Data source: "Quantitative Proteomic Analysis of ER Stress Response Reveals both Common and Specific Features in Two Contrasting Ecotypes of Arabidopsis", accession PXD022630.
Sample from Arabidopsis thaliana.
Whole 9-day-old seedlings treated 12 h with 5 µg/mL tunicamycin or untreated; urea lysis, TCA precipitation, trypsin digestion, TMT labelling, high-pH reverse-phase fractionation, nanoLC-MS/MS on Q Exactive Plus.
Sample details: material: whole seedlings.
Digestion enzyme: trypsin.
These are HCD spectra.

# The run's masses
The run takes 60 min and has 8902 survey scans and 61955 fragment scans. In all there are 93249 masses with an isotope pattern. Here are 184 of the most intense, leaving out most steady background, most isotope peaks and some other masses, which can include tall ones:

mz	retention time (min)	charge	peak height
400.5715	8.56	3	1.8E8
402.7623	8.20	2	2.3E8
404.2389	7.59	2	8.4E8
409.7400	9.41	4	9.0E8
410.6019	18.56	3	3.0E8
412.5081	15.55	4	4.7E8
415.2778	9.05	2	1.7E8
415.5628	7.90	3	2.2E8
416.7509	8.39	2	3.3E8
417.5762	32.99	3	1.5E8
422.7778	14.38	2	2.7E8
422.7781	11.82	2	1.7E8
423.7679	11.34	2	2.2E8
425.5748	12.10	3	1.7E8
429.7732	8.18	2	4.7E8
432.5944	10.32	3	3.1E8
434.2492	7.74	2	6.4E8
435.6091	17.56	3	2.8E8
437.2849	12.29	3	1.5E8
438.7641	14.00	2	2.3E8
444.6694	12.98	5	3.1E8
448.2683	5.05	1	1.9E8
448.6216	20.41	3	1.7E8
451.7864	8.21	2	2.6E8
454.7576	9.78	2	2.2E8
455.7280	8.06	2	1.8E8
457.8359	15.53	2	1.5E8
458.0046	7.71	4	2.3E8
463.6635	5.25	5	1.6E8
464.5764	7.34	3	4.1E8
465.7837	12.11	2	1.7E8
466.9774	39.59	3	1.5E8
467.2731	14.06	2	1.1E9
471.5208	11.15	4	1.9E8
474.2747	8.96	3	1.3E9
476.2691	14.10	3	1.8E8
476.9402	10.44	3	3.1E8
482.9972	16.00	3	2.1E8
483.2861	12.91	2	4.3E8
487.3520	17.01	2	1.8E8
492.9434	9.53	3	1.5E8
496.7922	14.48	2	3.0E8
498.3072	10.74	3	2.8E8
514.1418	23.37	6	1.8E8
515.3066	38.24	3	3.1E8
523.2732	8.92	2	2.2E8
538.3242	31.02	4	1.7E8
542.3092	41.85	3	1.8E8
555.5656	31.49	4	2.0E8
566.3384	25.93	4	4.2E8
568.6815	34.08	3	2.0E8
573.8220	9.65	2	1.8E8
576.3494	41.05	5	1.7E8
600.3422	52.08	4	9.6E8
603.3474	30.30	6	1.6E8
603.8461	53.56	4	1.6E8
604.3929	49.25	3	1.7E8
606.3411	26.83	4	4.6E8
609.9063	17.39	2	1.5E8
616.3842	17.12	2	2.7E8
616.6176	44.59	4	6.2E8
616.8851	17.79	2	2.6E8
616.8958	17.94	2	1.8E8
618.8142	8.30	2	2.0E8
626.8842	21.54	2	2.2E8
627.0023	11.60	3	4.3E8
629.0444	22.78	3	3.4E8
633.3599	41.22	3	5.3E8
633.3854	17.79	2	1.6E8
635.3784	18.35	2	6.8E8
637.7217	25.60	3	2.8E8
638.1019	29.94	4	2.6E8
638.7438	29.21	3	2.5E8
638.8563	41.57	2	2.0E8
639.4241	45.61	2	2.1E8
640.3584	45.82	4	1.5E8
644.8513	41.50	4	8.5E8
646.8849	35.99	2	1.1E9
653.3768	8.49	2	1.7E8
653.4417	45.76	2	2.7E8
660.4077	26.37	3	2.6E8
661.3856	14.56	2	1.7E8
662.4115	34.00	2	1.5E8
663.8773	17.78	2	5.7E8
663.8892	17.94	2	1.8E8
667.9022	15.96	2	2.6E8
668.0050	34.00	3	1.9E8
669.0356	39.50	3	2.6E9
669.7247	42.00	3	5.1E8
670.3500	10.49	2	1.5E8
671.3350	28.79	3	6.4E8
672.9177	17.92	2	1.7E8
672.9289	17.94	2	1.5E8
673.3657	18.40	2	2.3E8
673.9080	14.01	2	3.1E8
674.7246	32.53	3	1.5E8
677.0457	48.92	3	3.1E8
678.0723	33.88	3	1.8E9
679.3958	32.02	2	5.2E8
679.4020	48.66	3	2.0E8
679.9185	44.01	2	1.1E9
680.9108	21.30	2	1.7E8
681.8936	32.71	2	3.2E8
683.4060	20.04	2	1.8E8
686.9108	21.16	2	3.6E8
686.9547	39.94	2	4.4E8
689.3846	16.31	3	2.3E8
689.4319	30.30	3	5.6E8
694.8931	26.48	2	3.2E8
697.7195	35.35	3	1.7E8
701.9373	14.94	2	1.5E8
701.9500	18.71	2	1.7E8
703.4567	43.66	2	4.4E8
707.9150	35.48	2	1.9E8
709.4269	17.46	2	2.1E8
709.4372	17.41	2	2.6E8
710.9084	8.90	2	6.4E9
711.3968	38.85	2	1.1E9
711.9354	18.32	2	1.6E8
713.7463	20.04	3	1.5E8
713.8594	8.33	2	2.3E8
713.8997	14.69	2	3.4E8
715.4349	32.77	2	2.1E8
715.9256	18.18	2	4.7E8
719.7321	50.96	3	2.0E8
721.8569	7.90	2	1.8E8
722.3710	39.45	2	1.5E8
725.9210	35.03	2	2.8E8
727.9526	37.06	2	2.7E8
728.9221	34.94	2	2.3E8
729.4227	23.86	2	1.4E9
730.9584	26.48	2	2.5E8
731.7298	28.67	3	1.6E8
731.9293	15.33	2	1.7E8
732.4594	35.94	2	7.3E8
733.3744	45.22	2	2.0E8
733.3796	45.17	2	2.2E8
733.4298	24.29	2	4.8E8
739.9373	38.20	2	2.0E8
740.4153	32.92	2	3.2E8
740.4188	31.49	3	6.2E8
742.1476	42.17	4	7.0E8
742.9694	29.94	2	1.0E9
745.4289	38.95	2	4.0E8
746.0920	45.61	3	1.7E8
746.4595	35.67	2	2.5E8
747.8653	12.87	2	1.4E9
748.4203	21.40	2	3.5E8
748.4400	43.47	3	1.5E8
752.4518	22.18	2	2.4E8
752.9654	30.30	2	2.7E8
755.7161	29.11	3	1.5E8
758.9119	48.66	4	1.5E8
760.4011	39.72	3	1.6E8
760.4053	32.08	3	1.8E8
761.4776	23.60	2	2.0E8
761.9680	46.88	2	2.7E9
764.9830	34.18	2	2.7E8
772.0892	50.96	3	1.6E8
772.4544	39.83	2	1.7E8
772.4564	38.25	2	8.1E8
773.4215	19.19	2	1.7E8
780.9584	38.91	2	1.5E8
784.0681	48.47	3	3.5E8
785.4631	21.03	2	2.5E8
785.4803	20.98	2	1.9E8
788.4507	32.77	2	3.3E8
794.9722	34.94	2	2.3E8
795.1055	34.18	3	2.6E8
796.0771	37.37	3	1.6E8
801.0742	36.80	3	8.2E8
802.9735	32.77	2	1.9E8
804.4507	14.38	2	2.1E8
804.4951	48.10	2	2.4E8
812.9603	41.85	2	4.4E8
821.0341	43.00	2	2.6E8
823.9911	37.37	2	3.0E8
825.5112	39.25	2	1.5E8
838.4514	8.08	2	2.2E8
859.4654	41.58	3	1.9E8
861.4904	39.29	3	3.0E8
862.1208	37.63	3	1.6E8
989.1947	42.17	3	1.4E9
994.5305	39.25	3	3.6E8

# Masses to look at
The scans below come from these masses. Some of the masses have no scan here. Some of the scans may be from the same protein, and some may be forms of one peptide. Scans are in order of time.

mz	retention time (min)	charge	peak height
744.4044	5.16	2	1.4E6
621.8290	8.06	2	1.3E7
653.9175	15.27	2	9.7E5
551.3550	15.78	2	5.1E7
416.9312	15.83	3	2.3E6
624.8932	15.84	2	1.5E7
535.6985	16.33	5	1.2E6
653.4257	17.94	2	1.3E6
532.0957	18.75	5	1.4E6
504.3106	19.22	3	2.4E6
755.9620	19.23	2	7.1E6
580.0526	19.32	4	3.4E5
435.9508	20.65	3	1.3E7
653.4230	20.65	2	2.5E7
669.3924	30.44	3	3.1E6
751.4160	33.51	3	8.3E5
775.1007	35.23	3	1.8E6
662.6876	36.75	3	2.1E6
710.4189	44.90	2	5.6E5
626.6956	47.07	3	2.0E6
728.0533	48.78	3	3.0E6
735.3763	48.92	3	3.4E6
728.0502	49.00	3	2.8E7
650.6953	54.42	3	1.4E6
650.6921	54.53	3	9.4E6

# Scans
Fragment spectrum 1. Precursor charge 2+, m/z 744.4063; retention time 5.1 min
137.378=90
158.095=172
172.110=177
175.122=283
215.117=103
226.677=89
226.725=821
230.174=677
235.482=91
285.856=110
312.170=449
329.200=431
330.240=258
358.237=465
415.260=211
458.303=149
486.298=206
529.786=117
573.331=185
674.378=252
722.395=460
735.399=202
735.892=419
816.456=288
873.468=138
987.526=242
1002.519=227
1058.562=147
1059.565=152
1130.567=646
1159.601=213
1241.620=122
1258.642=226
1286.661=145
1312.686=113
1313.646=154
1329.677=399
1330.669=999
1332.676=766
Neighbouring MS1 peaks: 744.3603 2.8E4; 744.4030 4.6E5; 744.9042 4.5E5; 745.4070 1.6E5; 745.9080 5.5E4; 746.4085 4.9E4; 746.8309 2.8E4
Fragment assignments:
ion	m/z
y_1 +R	175.12
y_3 +PG	329.20
y_11	1002.52
y_13 +GA	1130.57
b_1 +[+229.1629]-Q	358.24
b_2 +G	415.26
b_3 +A	486.30
b_4 +S	573.33
b_5 +T	674.38
b_7 +AA	816.46
b_8 +G	873.47
b_9 +N	987.53
b_10 +A	1058.56
b_11 +T	1159.60
y_1-NH3	158.10
y_2-NH3	215.12
y_3-NH3	312.17
a_1	330.24
a_3	458.30
p-H2O++	735.40
p-NH3++	735.89
cleaved tag	230.17
b_10 M+1	1059.57
Candidates: {"[+229.1629]-QGASTAAGNATPGR": "99%"}
Protein: Exocyst complex component SEC10b (SEC10b, X5JB51)

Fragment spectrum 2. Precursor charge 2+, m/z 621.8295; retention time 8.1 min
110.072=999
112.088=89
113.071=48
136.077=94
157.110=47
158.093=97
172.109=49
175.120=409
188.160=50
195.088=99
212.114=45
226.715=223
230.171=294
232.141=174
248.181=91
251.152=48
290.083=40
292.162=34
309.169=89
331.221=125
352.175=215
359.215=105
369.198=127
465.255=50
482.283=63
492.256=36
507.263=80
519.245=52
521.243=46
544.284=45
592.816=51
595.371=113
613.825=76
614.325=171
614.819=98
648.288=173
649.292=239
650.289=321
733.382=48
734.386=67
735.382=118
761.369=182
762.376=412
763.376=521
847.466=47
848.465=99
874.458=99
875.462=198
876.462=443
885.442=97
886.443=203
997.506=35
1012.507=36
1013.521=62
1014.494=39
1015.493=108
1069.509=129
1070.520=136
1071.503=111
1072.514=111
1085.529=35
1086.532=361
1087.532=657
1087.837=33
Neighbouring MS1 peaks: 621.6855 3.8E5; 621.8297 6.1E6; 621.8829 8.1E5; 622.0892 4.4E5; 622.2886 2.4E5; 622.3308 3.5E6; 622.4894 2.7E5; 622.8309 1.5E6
Fragment assignments:
ion	m/z
y_1 +R	175.12
y_2 +G	232.14
y_3 +H	369.20
y_4 +I	482.28
y_5 +L	595.37
b_1 +[+229.1629]-E	359.22
b_2 +C[+57.0215]	519.25
b_3 +E	648.29
b_4 +L	761.37
b_5 +I	874.46
y_1-H2O	157.11
y_1-NH3	158.09
y_3-NH3	352.18
y_4-NH3	465.26
a_1	331.22
a_4	733.38
imm(H)	110.07
imm(R-NH3)	112.09
cleaved tag	230.17
Candidates: {"[+229.1629]-EC[+57.0215]ELIHGR": "95%"}
Protein: Chlorophyll a-b binding protein CP29.1, chloroplastic (LHCB4.1, Q07473) (or a close relative)

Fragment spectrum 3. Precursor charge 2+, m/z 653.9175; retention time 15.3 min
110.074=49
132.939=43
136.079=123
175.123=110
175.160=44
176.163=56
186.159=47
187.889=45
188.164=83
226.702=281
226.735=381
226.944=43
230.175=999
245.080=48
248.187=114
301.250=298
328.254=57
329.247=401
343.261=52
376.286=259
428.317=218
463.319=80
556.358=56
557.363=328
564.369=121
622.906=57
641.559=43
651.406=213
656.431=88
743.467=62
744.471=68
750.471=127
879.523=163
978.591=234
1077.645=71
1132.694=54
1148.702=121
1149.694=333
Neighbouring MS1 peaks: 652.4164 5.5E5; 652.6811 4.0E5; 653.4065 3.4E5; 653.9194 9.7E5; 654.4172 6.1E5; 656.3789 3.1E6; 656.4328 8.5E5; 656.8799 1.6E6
Fragment assignments:
ion	m/z
y_1 +K[+229.1629]	376.29
y_2 +S	463.32
y_3 +T	564.37
y_4 +S	651.41
y_5 +V	750.47
y_6 +E	879.52
y_7 +V	978.59
b_1 +[+229.1629]-V	329.25
b_2 +V	428.32
b_3 +E	557.36
b_4 +V	656.43
b_5 +S	743.47
a_1	301.25
cleaved tag	230.18
Candidates: {"[+229.1629]-VVEVSTSK[+229.1629]": "99%"}
Protein: Eukaryotic translation initiation factor 5A-2 (ELF5A-2, Q93VP3) (or a close relative)

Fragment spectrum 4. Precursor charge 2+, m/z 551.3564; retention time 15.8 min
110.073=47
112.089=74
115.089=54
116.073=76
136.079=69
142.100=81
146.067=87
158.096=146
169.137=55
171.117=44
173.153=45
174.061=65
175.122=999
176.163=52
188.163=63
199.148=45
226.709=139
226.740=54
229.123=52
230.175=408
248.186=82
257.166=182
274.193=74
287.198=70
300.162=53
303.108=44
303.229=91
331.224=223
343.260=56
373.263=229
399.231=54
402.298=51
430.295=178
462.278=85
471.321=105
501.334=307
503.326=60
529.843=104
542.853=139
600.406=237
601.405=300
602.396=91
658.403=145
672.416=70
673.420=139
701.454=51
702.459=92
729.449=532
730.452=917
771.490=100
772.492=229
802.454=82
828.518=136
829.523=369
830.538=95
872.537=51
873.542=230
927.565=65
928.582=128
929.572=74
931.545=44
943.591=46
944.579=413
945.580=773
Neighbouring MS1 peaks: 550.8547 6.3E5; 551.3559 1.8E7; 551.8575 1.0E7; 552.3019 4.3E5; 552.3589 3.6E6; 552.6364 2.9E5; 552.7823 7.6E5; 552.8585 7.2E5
Fragment assignments:
ion	m/z
y_1 +R	175.12
y_2 +V	274.19
y_3 +V	373.26
y_6 +AVE	672.42
y_7 +V	771.49
b_1 +[+229.1629]-T	331.22
b_2 +V	430.30
b_3 +A	501.33
b_4 +V	600.41
b_5 +E	729.45
b_6 +V	828.52
y_1-NH3	158.10
y_2-NH3	257.17
a_1	303.23
a_2	402.30
a_5	701.45
int. AVE	300.16
int. VAVE	399.23
imm(R-NH3)	112.09
cleaved tag	230.18
Candidates: {"[+229.1629]-TVAVEVVR": "99%"}
Protein: Small ribosomal subunit protein uS17c (RPS17, P16180)

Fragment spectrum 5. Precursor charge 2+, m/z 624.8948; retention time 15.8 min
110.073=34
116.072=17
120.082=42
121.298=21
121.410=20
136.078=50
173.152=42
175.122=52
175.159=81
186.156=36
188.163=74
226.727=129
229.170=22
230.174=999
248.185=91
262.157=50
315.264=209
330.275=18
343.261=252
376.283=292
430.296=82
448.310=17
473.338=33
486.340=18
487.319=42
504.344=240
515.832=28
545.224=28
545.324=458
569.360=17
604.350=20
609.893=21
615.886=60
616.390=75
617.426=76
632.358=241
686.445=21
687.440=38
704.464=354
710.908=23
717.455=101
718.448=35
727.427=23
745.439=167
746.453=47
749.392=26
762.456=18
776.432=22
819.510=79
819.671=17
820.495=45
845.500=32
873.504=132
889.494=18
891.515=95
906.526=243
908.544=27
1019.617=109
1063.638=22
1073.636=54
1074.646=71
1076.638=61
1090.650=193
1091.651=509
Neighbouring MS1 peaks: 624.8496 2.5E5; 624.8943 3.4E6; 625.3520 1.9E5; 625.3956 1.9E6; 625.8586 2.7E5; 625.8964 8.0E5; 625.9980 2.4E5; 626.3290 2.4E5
Fragment assignments:
ion	m/z
y_1 +K[+229.1629]	376.28
y_2 +Q	504.34
y_3 +I	617.43
y_4 +S	704.46
y_6 +SD	906.53
b_1 +[+229.1629]-L	343.26
b_2 +S	430.30
b_3 +D	545.32
b_4 +S	632.36
b_5 +I	745.44
b_6 +Q	873.50
y_2-H2O	486.34
y_2-NH3	487.32
y_4-H2O	686.45
y_4-NH3	687.44
y_6-NH3	889.49
b_5-H2O	727.43
a_1	315.26
a_5	717.46
a_6	845.50
p-H2O++	615.89
cleaved tag	230.17
p-H2O++ M+1	616.39
a_5 M+1	718.45
b_5 M+1	746.45
Candidates: {"[+229.1629]-LSDSIQK[+229.1629]": "99%"}
Protein: Dolichyl-diphosphooligosaccharide--protein glycosyltransferase subunit 2 (RPN2, Q93Z16)

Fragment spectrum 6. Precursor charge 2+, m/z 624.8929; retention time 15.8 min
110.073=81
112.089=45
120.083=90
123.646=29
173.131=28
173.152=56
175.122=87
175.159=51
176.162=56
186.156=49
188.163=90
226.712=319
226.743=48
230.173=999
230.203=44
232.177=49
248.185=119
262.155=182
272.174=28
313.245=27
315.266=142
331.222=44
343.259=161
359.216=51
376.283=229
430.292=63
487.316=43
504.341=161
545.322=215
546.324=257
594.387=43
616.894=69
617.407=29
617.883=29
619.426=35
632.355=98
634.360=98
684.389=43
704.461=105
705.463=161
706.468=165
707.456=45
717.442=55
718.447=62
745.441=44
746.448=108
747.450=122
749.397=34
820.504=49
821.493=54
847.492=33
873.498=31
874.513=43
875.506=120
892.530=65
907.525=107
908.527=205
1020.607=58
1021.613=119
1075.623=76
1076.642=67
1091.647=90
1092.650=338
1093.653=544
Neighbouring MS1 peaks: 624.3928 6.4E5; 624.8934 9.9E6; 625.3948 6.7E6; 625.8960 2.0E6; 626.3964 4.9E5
Same precursor as scan 5 and at about the same time. Recurring here: that scan's b_2, b_3, b_4, b_5, b_6, y_1, y_2 and y_4.
Fragment assignments:
ion	m/z
y_1 +K[+229.1629]	376.28
y_2 +Q	504.34
y_4 +SI	704.46
b_1 +[+229.1629]-L	343.26
b_2 +S	430.29
b_3 +D	545.32
b_4 +S	632.36
b_5 +I	745.44
b_6 +Q	873.50
y_2-NH3	487.32
a_1	315.27
a_5	717.44
cleaved tag	230.17
Candidates: {"[+229.1629]-LSDSIQK[+229.1629]": "99%"}
Protein: Dolichyl-diphosphooligosaccharide--protein glycosyltransferase subunit 2 (RPN2, Q93Z16)

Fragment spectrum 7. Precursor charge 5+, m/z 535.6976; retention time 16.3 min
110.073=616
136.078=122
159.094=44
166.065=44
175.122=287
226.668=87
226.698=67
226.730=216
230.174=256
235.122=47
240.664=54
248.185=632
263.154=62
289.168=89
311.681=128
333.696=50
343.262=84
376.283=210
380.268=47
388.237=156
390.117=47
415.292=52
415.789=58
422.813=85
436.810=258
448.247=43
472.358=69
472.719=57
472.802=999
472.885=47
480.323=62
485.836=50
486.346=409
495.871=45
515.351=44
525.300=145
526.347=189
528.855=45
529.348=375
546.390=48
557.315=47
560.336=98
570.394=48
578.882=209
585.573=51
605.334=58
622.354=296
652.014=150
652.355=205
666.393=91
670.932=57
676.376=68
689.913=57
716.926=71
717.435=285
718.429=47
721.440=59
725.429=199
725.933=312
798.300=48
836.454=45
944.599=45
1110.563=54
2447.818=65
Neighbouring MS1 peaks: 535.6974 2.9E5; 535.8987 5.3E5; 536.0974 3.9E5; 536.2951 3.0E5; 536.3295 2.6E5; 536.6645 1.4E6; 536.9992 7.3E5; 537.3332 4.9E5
Fragment assignments:
ion	m/z
y_1 +R	175.12
y_2 +N	289.17
y_3 +V	388.24
y_4 +H	525.30
y_4++	263.15
y_5 +P	622.35
y_5++	311.68
y_7 +DV	836.45
b_3++ +[+229.1629]-K[+229.1629]LE	415.29
b_4 +D	944.60
b_4++	472.80
b_5++ +I	529.35
b_6++ +V	578.88
b_8++ +PS	670.93
b_11+++ +SHN	560.34
b_13+++ +C[+57.0215]D	652.01
y_5-NH3	605.33
int. PH	235.12
int. NC[+57.0215]D	390.12
int. PHVN	448.25
imm(H)	110.07
cleaved tag	230.17
b_13+++ M+1	652.36
Candidates: {"[+229.1629]-K[+229.1629]LEDIVPSSHNC[+57.0215]DVPHVNR": "99%"}
Protein: Eukaryotic translation initiation factor 5A-2 (ELF5A-2, Q93VP3) (or a close relative)

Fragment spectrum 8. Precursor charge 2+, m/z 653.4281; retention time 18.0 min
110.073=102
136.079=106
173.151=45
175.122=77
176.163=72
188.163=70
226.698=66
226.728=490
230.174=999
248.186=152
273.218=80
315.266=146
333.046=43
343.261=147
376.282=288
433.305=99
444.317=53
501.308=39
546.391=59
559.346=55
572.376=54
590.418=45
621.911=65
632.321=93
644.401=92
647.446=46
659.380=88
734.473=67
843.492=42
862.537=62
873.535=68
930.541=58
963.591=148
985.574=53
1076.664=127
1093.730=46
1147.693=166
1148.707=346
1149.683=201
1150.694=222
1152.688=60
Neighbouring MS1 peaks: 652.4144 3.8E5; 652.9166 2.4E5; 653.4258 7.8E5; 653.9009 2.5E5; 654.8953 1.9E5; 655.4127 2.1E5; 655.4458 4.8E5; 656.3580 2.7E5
Fragment assignments:
ion	m/z
y_1 +K[+229.1629]	376.28
y_5	734.47
y_6 +Q	862.54
y_7 +T	963.59
b_1 +[+229.1629]-L	343.26
b_2 +T	444.32
b_3 +Q	572.38
b_7	930.54
a_1	315.27
p-H2O++	644.40
cleaved tag	230.17
Candidates: {"[+229.1629]-LTQALSSK[+229.1629]": "98%"}
Protein: Dolichyl-diphosphooligosaccharide--protein glycosyltransferase subunit 2 (RPN2, Q93Z16)

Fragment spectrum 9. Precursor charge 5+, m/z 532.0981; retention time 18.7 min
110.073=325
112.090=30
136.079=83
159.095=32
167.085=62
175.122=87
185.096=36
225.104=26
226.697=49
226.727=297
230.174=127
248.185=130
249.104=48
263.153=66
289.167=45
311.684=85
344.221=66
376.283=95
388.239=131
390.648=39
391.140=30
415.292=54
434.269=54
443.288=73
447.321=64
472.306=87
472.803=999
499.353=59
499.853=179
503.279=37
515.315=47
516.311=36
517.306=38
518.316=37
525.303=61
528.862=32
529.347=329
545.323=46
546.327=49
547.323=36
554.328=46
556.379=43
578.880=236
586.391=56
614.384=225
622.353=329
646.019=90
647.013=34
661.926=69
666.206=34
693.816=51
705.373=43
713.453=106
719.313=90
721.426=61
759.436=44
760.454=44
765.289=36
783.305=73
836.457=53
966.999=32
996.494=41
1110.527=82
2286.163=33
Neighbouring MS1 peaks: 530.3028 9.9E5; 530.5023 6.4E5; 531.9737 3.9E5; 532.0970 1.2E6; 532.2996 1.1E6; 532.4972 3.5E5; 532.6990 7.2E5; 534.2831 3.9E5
Against scan 7, the neutral mass is about 18.00 Da lighter. Recurring here: that scan's y_1, y_2, y_3, y_4, y_4++, y_5, y_5++ and y_7. Shifted by that mass, divided by the ion's charge: that scan's b_8++ to 661.93, b_11+++ to 554.33, b_13+++ to 646.02.
Fragment assignments:
ion	m/z
y_1 +R	175.12
y_2 +N	289.17
y_3 +V	388.24
y_4 +H	525.30
y_4++	263.15
y_5 +P	622.35
y_5++	311.68
y_6 +V	721.43
y_7 +D	836.46
y_8 +C[+57.0215]	996.49
y_9 +N	1110.53
b_3++ +[+229.1629]-K[+229.1629]LE	415.29
b_4++ +D	472.80
b_5++ +I	529.35
b_6++ +V	578.88
b_8++ +PS[-18.0106]	661.93
b_10+++ +SH	516.31
b_11+++ +N	554.33
b_13+++ +C[+57.0215]D	646.02
y_12-NH3++	693.82
int. PS[-18.0106]	167.09
int. SH	225.10
imm(H)	110.07
imm(R-NH3)	112.09
cleaved tag	230.17
Candidates: {"[+229.1629]-K[+229.1629]LEDIVPS[-18.0106]SHNC[+57.0215]DVPHVNR": "70%", "[+229.1629]-K[+229.1629]LEDIVPSS[-18.0106]HNC[+57.0215]DVPHVNR": "15%"}
The peaks do not settle the modification site.
Protein: Eukaryotic translation initiation factor 5A-2 (ELF5A-2, Q93VP3) (or a close relative)

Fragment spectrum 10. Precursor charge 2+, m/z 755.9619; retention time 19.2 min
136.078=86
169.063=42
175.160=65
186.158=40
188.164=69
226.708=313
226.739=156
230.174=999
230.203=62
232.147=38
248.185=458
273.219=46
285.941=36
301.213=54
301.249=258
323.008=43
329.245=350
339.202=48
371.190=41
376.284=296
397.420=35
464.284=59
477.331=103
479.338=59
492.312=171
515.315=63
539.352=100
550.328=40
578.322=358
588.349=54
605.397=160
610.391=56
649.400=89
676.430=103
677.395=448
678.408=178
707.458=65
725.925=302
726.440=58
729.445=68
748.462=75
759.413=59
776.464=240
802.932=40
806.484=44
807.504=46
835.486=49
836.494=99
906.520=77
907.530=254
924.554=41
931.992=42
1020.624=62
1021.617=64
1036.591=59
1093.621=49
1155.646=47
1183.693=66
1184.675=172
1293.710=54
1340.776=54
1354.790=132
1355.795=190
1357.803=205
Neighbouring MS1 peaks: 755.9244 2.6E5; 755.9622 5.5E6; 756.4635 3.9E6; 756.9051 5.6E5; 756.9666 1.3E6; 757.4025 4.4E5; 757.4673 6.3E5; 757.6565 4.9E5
Fragment assignments:
ion	m/z
y_1 +K[+229.1629]	376.28
y_2 +T	477.33
y_4 +AQ	676.43
b_1 +[+229.1629]-V	329.25
b_2 +Y	492.31
b_3 +I	605.40
b_5 +TE	835.49
b_6 +A	906.52
a_1	301.25
a_5	807.50
imm(Y)	136.08
cleaved tag	230.17
Candidates: {"[+229.1629]-VYITEAQTK[+229.1629]": "99%"}
Protein: Dolichyl-diphosphooligosaccharide--protein glycosyltransferase subunit 2 (RPN2, Q93Z16)

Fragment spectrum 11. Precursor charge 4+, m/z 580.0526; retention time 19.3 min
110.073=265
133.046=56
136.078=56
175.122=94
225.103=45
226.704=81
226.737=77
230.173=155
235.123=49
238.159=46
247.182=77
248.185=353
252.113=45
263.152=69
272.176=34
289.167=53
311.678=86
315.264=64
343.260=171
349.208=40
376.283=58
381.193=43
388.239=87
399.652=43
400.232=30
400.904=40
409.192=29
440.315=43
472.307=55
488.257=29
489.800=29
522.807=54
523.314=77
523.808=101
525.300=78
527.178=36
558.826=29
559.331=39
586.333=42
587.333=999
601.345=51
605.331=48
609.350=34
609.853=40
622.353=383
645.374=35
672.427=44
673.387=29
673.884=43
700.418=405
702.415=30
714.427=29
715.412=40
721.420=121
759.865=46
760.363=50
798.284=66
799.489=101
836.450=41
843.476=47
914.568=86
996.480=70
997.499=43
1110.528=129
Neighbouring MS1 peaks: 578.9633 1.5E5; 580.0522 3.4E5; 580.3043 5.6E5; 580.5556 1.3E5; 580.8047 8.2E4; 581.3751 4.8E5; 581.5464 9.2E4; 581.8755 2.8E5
Compared with scan 7, the neutral mass is about 357.27 Da lighter. Shared peaks include scan 7's y_1, y_2, y_3, y_4, y_4++, y_5, y_5++ and y_7. Shifted by that mass: that scan's b_4 to 587.33 (b_3 here).
Fragment assignments:
ion	m/z
y_1 +R	175.12
y_2 +N	289.17
y_3 +V	388.24
y_4 +H	525.30
y_4++	263.15
y_5 +P	622.35
y_5++	311.68
y_6 +V	721.42
y_7 +D	836.45
y_8 +C[+57.0215]	996.48
y_9 +N	1110.53
y_13++	759.87
b_1 +[+229.1629]-L	343.26
b_2 +E	472.31
b_3 +D	587.33
b_4 +I	700.42
b_5 +V	799.49
y_5-NH3	605.33
a_1	315.26
a_3	559.33
a_4	672.43
int. SH	225.10
int. PH	235.12
int. HN	252.11
int. PSSH	409.19
int. HNC[+57.0215]D	527.18
imm(H)	110.07
imm(C(cam))	133.05
cleaved tag	230.17
y_13++ M+1	760.36
y_8 M+1	997.50
Candidates: {"[+229.1629]-LEDIVPSSHNC[+57.0215]DVPHVNR": "99%"}
Protein: Eukaryotic translation initiation factor 5A-2 (ELF5A-2, Q93VP3) (or a close relative)

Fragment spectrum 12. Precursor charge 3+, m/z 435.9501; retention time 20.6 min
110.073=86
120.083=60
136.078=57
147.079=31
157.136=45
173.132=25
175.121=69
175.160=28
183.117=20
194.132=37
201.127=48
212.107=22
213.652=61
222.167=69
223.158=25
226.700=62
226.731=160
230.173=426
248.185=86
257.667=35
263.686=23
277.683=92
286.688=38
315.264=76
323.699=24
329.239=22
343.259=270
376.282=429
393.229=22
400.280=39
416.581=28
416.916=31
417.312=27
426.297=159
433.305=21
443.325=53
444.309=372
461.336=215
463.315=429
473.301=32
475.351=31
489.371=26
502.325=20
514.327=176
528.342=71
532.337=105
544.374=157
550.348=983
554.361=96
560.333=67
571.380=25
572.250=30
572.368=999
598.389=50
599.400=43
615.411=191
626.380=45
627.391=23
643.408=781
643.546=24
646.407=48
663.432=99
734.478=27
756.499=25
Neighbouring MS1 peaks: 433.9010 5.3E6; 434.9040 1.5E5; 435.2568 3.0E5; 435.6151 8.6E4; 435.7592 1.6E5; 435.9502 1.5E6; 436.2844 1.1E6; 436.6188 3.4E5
Same neutral mass as scan 8, at another charge, but 3 min later. The peaks in common include that scan's b_1, b_2, b_3, y_1 and y_5.
Fragment assignments:
ion	m/z
y_1 +K[+229.1629]	376.28
y_2 +S	463.32
y_3 +S	550.35
y_4 +L	663.43
y_5 +A	734.48
b_1 +[+229.1629]-L	343.26
b_2 +T	444.31
b_3 +Q	572.37
b_4 +A	643.41
b_5 +L	756.50
y_2-H2O++	223.16
y_3-H2O	532.34
y_4-NH3	646.41
b_2-H2O	426.30
b_3-H2O	554.36
b_4-NH3	626.38
a_1	315.26
a_3	544.37
a_4	615.41
int. LS-CO	173.13
int. LS-H2O	183.12
int. LS	201.13
cleaved tag	230.17
b_4-NH3 M+1	627.39
Candidates: {"[+229.1629]-LTQALSSK[+229.1629]": "99%"}
Protein: Dolichyl-diphosphooligosaccharide--protein glycosyltransferase subunit 2 (RPN2, Q93Z16)

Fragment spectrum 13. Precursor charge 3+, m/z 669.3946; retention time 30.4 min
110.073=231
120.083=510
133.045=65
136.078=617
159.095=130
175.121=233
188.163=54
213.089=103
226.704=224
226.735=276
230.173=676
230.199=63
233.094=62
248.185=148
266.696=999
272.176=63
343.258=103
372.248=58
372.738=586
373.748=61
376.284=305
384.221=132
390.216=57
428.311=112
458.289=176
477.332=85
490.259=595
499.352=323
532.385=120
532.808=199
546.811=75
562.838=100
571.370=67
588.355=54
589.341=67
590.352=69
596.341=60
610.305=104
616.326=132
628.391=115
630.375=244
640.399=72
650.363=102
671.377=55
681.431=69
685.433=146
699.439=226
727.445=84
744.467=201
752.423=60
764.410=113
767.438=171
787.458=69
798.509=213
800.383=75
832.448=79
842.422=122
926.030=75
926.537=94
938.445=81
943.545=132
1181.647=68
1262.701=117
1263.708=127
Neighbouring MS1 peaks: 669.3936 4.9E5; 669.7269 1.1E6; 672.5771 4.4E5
Fragment assignments:
ion	m/z
y_1 +R	175.12
y_2 +K[+229.1629]	532.39
y_2++	266.70
y_4 +PD	744.47
y_4++	372.74
y_13++	832.45
b_1 +[+229.1629]-I	343.26
b_2 +D	458.29
b_3 +I	571.37
b_4 +G	628.39
b_5 +A	699.44
b_6 +V	798.51
b_10	1262.70
y_3-NH3	630.38
y_4-NH3	727.45
b_5-H2O	681.43
b_7-H2O	943.55
imm(Y)	136.08
cleaved tag	230.17
b_10 M+1	1263.71
Candidates: {"[+229.1629]-IDIGAVYSVDPDK[+229.1629]R": "95%"}
Protein: DNA primase (POLA3, F4JZZ1)
Probable second peptide in the scan: [+229.1629]-AAEDPEFETFYTK[+229.1629], charge 3, m/z 669.36; its peaks: b_2 372.25, y_1 376.28, y_2 477.33, b_4 616.33, y_3 640.40, y_4 787.46, b_6 842.42

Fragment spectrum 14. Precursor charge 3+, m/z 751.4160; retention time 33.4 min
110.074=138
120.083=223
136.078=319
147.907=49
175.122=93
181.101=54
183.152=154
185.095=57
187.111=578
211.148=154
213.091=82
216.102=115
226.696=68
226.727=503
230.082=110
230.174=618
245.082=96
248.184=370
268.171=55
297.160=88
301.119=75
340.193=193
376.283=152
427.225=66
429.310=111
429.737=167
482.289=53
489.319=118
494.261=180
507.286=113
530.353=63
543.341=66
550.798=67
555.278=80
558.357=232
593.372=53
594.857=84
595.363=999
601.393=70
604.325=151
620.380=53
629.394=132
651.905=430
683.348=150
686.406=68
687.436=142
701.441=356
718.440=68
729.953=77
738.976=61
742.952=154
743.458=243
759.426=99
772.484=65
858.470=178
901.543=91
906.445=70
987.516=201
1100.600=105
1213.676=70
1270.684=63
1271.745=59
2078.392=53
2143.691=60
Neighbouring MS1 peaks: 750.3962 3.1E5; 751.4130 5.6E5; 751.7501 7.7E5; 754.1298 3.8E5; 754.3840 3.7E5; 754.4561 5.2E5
Fragment assignments:
ion	m/z
y_2 +PA	187.11
b_2 +K[+229.1629]A	429.31
b_3 +E	558.36
b_4 +A	629.39
b_5 +G	686.41
b_7 +GD	858.47
b_7++	429.74
b_8 +E	987.52
b_8++	494.26
b_9 +L	1100.60
b_9++	550.80
b_10 +L	1213.68
b_11 +G	1270.68
y_3-H2O	297.16
a_3	530.35
a_4	601.39
int. GGD	230.08
int. GLP	268.17
int. AGGD	301.12
int. PLE	340.19
int. PLES	427.23
int. PLESQQ	683.35
cleaved tag	230.17
Candidates: {"K[+229.1629]AEAGGDELLGLPLESQQPA": "80%", "[+229.1629]-KAEAGGDELLGLPLESQQPA": "15%"}
The peaks do not settle the modification site.
Protein: Small ribosomal subunit protein uS17c (RPS17, P16180)

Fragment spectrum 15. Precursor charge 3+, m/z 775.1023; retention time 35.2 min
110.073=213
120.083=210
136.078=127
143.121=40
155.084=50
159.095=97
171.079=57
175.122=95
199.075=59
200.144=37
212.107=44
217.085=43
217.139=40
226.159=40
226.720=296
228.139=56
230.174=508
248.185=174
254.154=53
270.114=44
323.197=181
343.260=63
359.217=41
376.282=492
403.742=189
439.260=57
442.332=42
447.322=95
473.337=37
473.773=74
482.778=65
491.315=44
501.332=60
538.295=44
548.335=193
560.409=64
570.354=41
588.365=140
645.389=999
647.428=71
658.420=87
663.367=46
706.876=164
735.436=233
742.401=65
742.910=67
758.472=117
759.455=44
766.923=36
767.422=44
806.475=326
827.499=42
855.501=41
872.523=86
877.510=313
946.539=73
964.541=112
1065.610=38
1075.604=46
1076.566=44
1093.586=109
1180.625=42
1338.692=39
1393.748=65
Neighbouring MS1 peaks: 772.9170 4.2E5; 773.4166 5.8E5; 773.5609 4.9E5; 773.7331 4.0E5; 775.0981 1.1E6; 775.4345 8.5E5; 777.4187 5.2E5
Fragment assignments:
ion	m/z
y_1 +K[+229.1629]	376.28
y_2 +D	491.32
y_3 +G	548.34
y_4 +P	645.39
y_4++	323.20
y_5 +L	758.47
y_6 +N	872.52
b_3 +[+229.1629]-GLT	501.33
b_4 +S	588.37
b_5 +F	735.44
b_6 +A	806.48
b_7 +A	877.51
b_8 +S	964.54
b_9 +E	1093.59
b_10 +S	1180.63
b_12 +TG	1338.69
y_6-NH3	855.50
b_4-H2O	570.35
b_8-H2O	946.54
a_3	473.34
a_9	1065.61
int. PG	155.08
int. SE-H2O	199.08
int. LN-CO	200.14
int. SE	217.09
int. LN	228.14
int. PGD	270.11
imm(F)	120.08
cleaved tag	230.17
Candidates: {"[+229.1629]-GLTSFAASESTGLNLPGDK[+229.1629]": "99%"}
Protein: Dolichyl-diphosphooligosaccharide--protein glycosyltransferase subunit 2 (RPN2, Q93Z16)

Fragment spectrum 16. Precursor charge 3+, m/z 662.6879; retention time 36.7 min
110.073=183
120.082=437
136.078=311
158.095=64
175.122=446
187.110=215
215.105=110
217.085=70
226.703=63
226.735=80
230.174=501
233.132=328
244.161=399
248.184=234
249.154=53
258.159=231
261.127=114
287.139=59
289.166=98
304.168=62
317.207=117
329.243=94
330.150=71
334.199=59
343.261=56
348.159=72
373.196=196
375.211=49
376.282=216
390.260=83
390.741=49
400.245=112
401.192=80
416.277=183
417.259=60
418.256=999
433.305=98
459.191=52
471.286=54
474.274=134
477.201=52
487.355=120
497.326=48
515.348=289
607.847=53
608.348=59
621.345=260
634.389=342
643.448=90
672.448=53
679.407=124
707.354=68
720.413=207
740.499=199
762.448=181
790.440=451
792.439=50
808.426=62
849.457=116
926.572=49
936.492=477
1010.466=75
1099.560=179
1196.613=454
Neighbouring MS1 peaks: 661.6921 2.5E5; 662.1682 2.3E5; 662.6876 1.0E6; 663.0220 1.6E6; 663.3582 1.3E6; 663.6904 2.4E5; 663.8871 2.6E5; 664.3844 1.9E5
Fragment assignments:
ion	m/z
y_1 +R	175.12
y_2 +Q[+0.9840]	304.17
y_4 +GI	474.27
y_5 +F	621.35
y_6 +V	720.41
y_7 +E	849.46
y_8 +S	936.49
y_9 +Y	1099.56
y_10 +P	1196.61
b_1 +[+229.1629]-S	317.21
b_2 +T	418.26
b_5 +PFQ	790.44
y_1-NH3	158.10
y_2-NH3	287.14
b_2-H2O	400.25
a_2	390.26
a_5	762.45
int. SE	217.09
int. PY-CO	233.13
int. PY	261.13
int. PYS-H2O	330.15
int. PYS	348.16
int. PFQ	373.20
int. VFGI	417.26
int. PYSE	477.20
imm(F)	120.08
imm(Y)	136.08
cleaved tag	230.17
Candidates: {"[+229.1629]-STPFQPYSEVFGIQ[+0.9840]R": "50%", "[+229.1629]-STPFQPYSEVFGLQ[+0.9840]R": "50%"}
The I/L forms fit the peaks equally well.
Protein: Chlorophyll a-b binding protein CP29.1, chloroplastic (LHCB4.1, Q07473) (or a close relative)

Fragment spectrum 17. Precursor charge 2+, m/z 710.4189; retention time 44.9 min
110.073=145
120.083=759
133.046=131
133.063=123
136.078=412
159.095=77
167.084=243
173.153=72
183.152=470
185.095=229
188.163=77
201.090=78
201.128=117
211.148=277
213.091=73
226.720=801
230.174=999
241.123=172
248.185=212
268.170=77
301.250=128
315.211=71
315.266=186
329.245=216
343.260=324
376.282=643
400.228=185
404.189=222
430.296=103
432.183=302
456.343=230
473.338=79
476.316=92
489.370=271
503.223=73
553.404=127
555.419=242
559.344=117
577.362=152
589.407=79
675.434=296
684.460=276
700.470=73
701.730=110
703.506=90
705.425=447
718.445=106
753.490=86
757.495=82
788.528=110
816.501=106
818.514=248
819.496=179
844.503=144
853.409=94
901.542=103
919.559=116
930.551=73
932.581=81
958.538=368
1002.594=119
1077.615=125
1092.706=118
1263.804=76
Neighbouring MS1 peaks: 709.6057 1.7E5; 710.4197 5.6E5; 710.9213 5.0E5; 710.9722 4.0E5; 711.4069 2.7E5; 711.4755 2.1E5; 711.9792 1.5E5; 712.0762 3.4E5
Fragment assignments:
ion	m/z
y_1 +N	133.06
y_4 +PLG	400.23
b_1 +[+229.1629]-L	343.26
b_2 +S	430.30
b_3 +F	577.36
b_4 +Q	705.43
b_5 +L	818.51
b_6 +T	919.56
b_6-H2O	901.54
b_7-H2O	1002.59
a_1	315.27
int. PLG	268.17
imm(F)	120.08
cleaved tag	230.17
Candidates: {"[+229.1629]-LSFQLTTPLGN": "99%"}
Protein: Dolichyl-diphosphooligosaccharide--protein glycosyltransferase subunit 2 (RPN2, Q93Z16)

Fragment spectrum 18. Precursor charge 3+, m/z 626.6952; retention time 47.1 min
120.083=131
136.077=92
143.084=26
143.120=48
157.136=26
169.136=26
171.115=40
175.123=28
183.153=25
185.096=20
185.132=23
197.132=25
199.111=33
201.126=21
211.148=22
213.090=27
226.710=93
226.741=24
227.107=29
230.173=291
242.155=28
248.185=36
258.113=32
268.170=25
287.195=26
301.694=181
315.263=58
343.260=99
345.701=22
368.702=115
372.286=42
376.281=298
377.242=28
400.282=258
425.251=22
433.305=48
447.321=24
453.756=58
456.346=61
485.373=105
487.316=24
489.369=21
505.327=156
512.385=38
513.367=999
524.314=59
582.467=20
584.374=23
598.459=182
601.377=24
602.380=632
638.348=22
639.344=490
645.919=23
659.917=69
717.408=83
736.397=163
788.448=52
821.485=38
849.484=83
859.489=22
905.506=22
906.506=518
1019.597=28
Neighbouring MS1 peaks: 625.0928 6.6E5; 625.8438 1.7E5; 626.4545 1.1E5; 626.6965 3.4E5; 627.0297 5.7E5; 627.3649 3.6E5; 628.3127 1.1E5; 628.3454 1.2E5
Fragment assignments:
ion	m/z
y_1 +K[+229.1629]	376.28
y_2 +E	505.33
y_3 +P	602.38
y_3++	301.69
y_4 +D	717.41
y_5 +A	788.45
y_6 +A	859.49
b_1 +[+229.1629]-F	377.24
b_2 +F	524.31
b_3 +D	639.34
b_4 +P	736.40
b_5 +L	849.48
b_6 +G	906.51
b_7 +L	1019.60
y_2-H2O	487.32
y_3-H2O	584.37
a_5	821.49
int. AA	143.08
int. LG-CO	143.12
int. LA-CO	157.14
int. LG	171.12
int. PL-CO	183.15
int. DP-CO	185.10
int. LA	185.13
int. PE-CO	199.11
int. PL	211.15
int. DP	213.09
int. PE	227.11
int. GLA	242.16
int. AAD	258.11
int. PLG	268.17
imm(F)	120.08
cleaved tag	230.17
Candidates: {"[+229.1629]-FFDPLGLAADPEK[+229.1629]": "99%"}
Protein: Chlorophyll a-b binding protein CP29.1, chloroplastic (LHCB4.1, Q07473)

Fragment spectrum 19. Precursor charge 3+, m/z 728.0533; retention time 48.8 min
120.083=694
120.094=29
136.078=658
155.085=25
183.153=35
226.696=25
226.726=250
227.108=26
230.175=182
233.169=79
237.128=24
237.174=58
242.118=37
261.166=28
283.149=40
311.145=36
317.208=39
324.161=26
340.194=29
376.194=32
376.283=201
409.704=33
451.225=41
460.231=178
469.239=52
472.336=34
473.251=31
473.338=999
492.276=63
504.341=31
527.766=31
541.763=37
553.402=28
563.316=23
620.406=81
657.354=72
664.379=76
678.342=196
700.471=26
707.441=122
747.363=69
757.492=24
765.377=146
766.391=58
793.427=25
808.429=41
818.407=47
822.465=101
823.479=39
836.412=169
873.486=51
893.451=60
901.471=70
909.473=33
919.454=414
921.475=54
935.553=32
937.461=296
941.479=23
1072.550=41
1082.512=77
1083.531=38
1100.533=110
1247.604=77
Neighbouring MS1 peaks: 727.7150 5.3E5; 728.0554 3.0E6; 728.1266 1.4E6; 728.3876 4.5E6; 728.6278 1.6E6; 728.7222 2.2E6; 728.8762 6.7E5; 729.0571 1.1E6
Fragment assignments:
ion	m/z
y_1 +K[+229.1629]	376.28
y_2 +P	473.34
y_2++	237.17
y_3 +F	620.41
y_4 +S	707.44
y_5 +D	822.47
y_6 +L	935.55
b_2 +[+229.1629]-FD	492.28
b_3 +A	563.32
b_4 +D	678.34
b_5 +S	765.38
b_6 +A	836.41
b_7 +T	937.46
b_8 +Y	1100.53
b_9 +F	1247.60
b_5-H2O	747.36
b_6-H2O	818.41
b_7-H2O	919.45
b_8-H2O	1082.51
a_6	808.43
a_7	909.47
a_8	1072.55
int. FL-CO	233.17
int. FL	261.17
int. YF-CO	283.15
int. YF	311.15
int. FLD	376.19
imm(F)	120.08
imm(Y)	136.08
cleaved tag	230.18
b_5 M+1	766.39
y_5 M+1	823.48
b_8-H2O M+1	1083.53
Candidates: {"[+229.1629]-FDADSATYFLDSFPK[+229.1629]": "99%"}
Protein: Dolichyl-diphosphooligosaccharide--protein glycosyltransferase subunit 2 (RPN2, Q93Z16)
Probable second peptide in the scan: [+229.1629]-SPNEPFPPEWGVGAFFGAEC[+57.0215]QK[+229.1629], charge 4, m/z 728.12; its peaks: y_2 504.34, b_4 657.35, y_3 664.38, y_4 793.43, b_6 901.47, y_6 921.48

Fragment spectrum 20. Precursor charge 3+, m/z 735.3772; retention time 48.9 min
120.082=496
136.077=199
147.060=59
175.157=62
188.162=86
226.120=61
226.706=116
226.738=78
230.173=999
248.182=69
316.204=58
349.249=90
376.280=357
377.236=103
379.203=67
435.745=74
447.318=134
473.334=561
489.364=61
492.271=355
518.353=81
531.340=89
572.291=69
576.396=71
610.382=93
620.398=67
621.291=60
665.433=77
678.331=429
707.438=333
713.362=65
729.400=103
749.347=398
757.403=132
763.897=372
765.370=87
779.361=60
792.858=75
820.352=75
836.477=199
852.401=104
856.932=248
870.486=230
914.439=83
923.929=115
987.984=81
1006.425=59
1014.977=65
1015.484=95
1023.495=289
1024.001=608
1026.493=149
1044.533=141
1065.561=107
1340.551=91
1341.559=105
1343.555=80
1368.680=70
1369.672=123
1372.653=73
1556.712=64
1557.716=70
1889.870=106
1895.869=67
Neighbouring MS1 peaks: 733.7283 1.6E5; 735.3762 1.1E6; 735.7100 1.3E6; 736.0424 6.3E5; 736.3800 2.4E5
Against scan 19, this peptide measures about 21.97 Da heavier. Recurring here: that scan's b_2, b_4, b_5, y_1, y_2, y_3 and y_4.
Fragment assignments:
ion	m/z
y_1 +K[+229.1629]	376.28
y_2 +P	473.33
y_3 +F	620.40
y_4 +S	707.44
y_11++	763.90
y_13++ +AD	856.93
y_14++ +D	914.44
b_1 +[+229.1629]-F	377.24
b_2 +D	492.27
b_4 +AD	678.33
b_5 +S	765.37
a_1	349.25
imm(F)	120.08
imm(Y)	136.08
cleaved tag	230.17
Candidates: {"[+229.1629]-FDADSATYFLDSFPK[+229.1629] + a sodium ion in place of a proton (+21.982 Da) (site open)": "90%"}
Protein: Dolichyl-diphosphooligosaccharide--protein glycosyltransferase subunit 2 (RPN2, Q93Z16)

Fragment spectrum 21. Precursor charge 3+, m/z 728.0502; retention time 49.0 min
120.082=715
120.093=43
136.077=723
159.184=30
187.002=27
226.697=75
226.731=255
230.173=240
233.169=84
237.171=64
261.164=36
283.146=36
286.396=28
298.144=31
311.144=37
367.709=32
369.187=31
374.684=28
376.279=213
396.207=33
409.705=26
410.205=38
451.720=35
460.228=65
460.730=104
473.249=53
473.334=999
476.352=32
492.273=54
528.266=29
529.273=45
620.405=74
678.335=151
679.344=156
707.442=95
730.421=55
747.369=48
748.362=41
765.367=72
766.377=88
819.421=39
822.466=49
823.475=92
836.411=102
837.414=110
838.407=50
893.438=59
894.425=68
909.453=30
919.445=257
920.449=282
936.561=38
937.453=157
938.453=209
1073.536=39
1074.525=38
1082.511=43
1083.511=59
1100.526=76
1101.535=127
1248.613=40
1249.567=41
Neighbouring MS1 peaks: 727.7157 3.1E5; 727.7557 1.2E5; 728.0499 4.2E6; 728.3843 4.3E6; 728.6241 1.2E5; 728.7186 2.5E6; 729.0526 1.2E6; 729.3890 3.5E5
Same precursor as scan 19 and at about the same time. Shared peaks include that scan's b_7, b_8, y_1, y_2, y_2++, y_3, y_4 and y_5.
Fragment assignments:
ion	m/z
y_1 +K[+229.1629]	376.28
y_2 +P	473.33
y_2++	237.17
y_3 +F	620.41
y_4 +S	707.44
y_5 +D	822.47
b_2 +[+229.1629]-FD	492.27
b_4 +AD	678.34
b_5 +S	765.37
b_6 +A	836.41
b_7 +T	937.45
b_8 +Y	1100.53
b_5-H2O	747.37
b_7-H2O	919.45
b_8-H2O	1082.51
a_7	909.45
int. FL-CO	233.17
int. FL	261.16
int. YF-CO	283.15
int. YF	311.14
imm(F)	120.08
imm(Y)	136.08
cleaved tag	230.17
b_5-H2O M+1	748.36
b_6 M+1	837.41
b_6 M+2	838.41
b_7-H2O M+1	920.45
Candidates: {"[+229.1629]-FDADSATYFLDSFPK[+229.1629]": "99%"}
Protein: Dolichyl-diphosphooligosaccharide--protein glycosyltransferase subunit 2 (RPN2, Q93Z16)

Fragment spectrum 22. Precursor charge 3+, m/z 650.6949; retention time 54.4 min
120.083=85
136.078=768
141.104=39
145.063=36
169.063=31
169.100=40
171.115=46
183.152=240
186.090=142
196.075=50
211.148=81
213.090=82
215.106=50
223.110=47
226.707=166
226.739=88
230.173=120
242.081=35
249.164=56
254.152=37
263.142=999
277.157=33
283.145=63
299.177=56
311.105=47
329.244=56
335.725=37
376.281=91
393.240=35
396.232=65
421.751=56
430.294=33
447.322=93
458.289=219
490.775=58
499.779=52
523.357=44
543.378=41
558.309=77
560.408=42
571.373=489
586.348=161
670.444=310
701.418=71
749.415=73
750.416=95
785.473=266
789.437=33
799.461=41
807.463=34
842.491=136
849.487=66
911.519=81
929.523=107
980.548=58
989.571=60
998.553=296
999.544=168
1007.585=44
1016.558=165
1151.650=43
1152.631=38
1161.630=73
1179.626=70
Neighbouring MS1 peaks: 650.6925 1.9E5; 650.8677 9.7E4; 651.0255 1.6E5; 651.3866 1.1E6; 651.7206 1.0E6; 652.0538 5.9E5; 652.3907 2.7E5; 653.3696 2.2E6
Fragment assignments:
ion	m/z
y_2 +PF	263.14
b_1 +[+229.1629]-V	329.24
b_2 +E	458.29
b_3 +L	571.37
b_4 +V	670.44
b_5 +D	785.47
b_6 +G	842.49
b_7 +S	929.52
b_8 +S	1016.56
b_9 +Y	1179.63
b_7-H2O	911.52
b_8-H2O	998.55
b_9-H2O	1161.63
a_2	430.29
a_3	543.38
int. GS	145.06
int. LG	171.12
int. PL-CO	183.15
int. GQ	186.09
int. PL	211.15
int. VD	215.11
int. YL-CO	249.16
int. YL	277.16
int. GQP	283.15
int. LGQ	299.18
int. LGQP	396.23
imm(F)	120.08
imm(Y)	136.08
cleaved tag	230.17
b_8-H2O M+1	999.54
Candidates: {"[+229.1629]-VELVDGSSYLGQPLPF": "99%"}
Protein: Chlorophyll a-b binding protein CP29.1, chloroplastic (LHCB4.1, Q07473) (or a close relative)

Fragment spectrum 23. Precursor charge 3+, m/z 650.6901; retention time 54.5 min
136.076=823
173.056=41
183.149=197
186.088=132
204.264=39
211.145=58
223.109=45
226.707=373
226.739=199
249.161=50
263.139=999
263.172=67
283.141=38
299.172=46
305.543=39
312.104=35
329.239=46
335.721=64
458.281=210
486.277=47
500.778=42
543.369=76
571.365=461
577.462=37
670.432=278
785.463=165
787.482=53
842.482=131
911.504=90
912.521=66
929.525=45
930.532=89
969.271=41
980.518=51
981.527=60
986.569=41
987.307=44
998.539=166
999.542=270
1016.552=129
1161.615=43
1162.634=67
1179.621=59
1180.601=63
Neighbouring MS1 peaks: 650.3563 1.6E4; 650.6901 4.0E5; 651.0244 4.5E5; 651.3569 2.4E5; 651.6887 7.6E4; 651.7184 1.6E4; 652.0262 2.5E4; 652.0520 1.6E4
The same precursor as scan 22 and at about the same time. Recurring here: that scan's b_3, b_4, b_5, b_6, b_7, b_8, b_9 and y_2.
Fragment assignments:
ion	m/z
y_2 +PF	263.14
b_1 +[+229.1629]-V	329.24
b_2 +E	458.28
b_3 +L	571.37
b_4 +V	670.43
b_5 +D	785.46
b_6 +G	842.48
b_7 +S	929.53
b_8 +S	1016.55
b_9 +Y	1179.62
b_7-H2O	911.50
b_8-H2O	998.54
b_9-H2O	1161.62
a_3	543.37
int. DG	173.06
int. PL-CO	183.15
int. GQ	186.09
int. PL	211.15
int. GQP	283.14
int. LGQ	299.17
imm(Y)	136.08
b_7-H2O M+1	912.52
Candidates: {"[+229.1629]-VELVDGSSYLGQPLPF": "99%"}
Protein: Chlorophyll a-b binding protein CP29.1, chloroplastic (LHCB4.1, Q07473) (or a close relative)

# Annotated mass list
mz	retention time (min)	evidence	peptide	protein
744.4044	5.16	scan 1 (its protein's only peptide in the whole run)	[+229.1629]-QGASTAAGNATPGR	SEC10b (rests on one peptide)
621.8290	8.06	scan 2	[+229.1629]-EC[+57.0215]ELIHGR	LHCB4.1 (or a close relative)
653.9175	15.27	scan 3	[+229.1629]-VVEVSTSK[+229.1629]	ELF5A-2 (or a close relative)
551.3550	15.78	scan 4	[+229.1629]-TVAVEVVR	RPS17
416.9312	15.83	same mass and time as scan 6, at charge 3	[+229.1629]-LSDSIQK[+229.1629]	RPN2
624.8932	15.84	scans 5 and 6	[+229.1629]-LSDSIQK[+229.1629]	RPN2
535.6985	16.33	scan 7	[+229.1629]-K[+229.1629]LEDIVPSSHNC[+57.0215]DVPHVNR	ELF5A-2 (or a close relative)
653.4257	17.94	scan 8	[+229.1629]-LTQALSSK[+229.1629]	RPN2
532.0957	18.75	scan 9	[+229.1629]-K[+229.1629]LEDIVPS[-18.0106]SHNC[+57.0215]DVPHVNR (site uncertain)	ELF5A-2 (or a close relative)
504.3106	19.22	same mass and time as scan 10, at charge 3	[+229.1629]-VYITEAQTK[+229.1629]	RPN2
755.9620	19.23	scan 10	[+229.1629]-VYITEAQTK[+229.1629]	RPN2
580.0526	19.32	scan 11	[+229.1629]-LEDIVPSSHNC[+57.0215]DVPHVNR	ELF5A-2 (or a close relative)
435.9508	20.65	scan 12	[+229.1629]-LTQALSSK[+229.1629]	RPN2
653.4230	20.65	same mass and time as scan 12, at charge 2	[+229.1629]-LTQALSSK[+229.1629]	RPN2
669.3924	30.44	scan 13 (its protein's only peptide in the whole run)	[+229.1629]-IDIGAVYSVDPDK[+229.1629]R	POLA3 (rests on one peptide)
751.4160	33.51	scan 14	K[+229.1629]AEAGGDELLGLPLESQQPA (site uncertain)	RPS17
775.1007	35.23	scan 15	[+229.1629]-GLTSFAASESTGLNLPGDK[+229.1629]	RPN2
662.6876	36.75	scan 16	[+229.1629]-STPFQPYSEVFGIQ[+0.9840]R (I or L uncertain)	LHCB4.1 (or a close relative)
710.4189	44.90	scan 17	[+229.1629]-LSFQLTTPLGN	RPN2
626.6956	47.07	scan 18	[+229.1629]-FFDPLGLAADPEK[+229.1629]	LHCB4.1
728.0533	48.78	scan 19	[+229.1629]-FDADSATYFLDSFPK[+229.1629]	RPN2
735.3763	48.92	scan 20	[+229.1629]-FDADSATYFLDSFPK[+229.1629] + a sodium ion in place of a proton (+21.982 Da) (site open)	RPN2
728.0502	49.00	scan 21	[+229.1629]-FDADSATYFLDSFPK[+229.1629]	RPN2
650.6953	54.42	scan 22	[+229.1629]-VELVDGSSYLGQPLPF	LHCB4.1 (or a close relative)
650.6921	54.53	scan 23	[+229.1629]-VELVDGSSYLGQPLPF	LHCB4.1 (or a close relative)

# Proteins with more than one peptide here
- Scans 2, 16, 18, 22 and 23: 4 peptides of Chlorophyll a-b binding protein CP29.1, chloroplastic (LHCB4.1, Q07473). These scans cover residues 121-135, 138-145, 171-186 and 222-234 of its 290 residues. 3 of the peptides could also come from a close relative.
- Scans 3, 7, 9 and 11: 3 peptides of Eukaryotic translation initiation factor 5A-2 (ELF5A-2, Q93VP3). These scans cover residues 41-48 and 69-87 of its 159 residues. Each could also come from a close relative.
- Scans 4 and 14: 2 peptides of Small ribosomal subunit protein uS17c (RPS17, P16180). These scans cover residues 65-72 and 130-149 of its 149 residues.
- Scans 5, 6, 8, 10, 12, 15, 17, 19, 20 and 21: 6 peptides of Dolichyl-diphosphooligosaccharide--protein glycosyltransferase subunit 2 (RPN2, Q93Z16). These scans cover residues 220-226, 255-273, 348-355, 369-383, 406-414 and 466-476 of its 691 residues.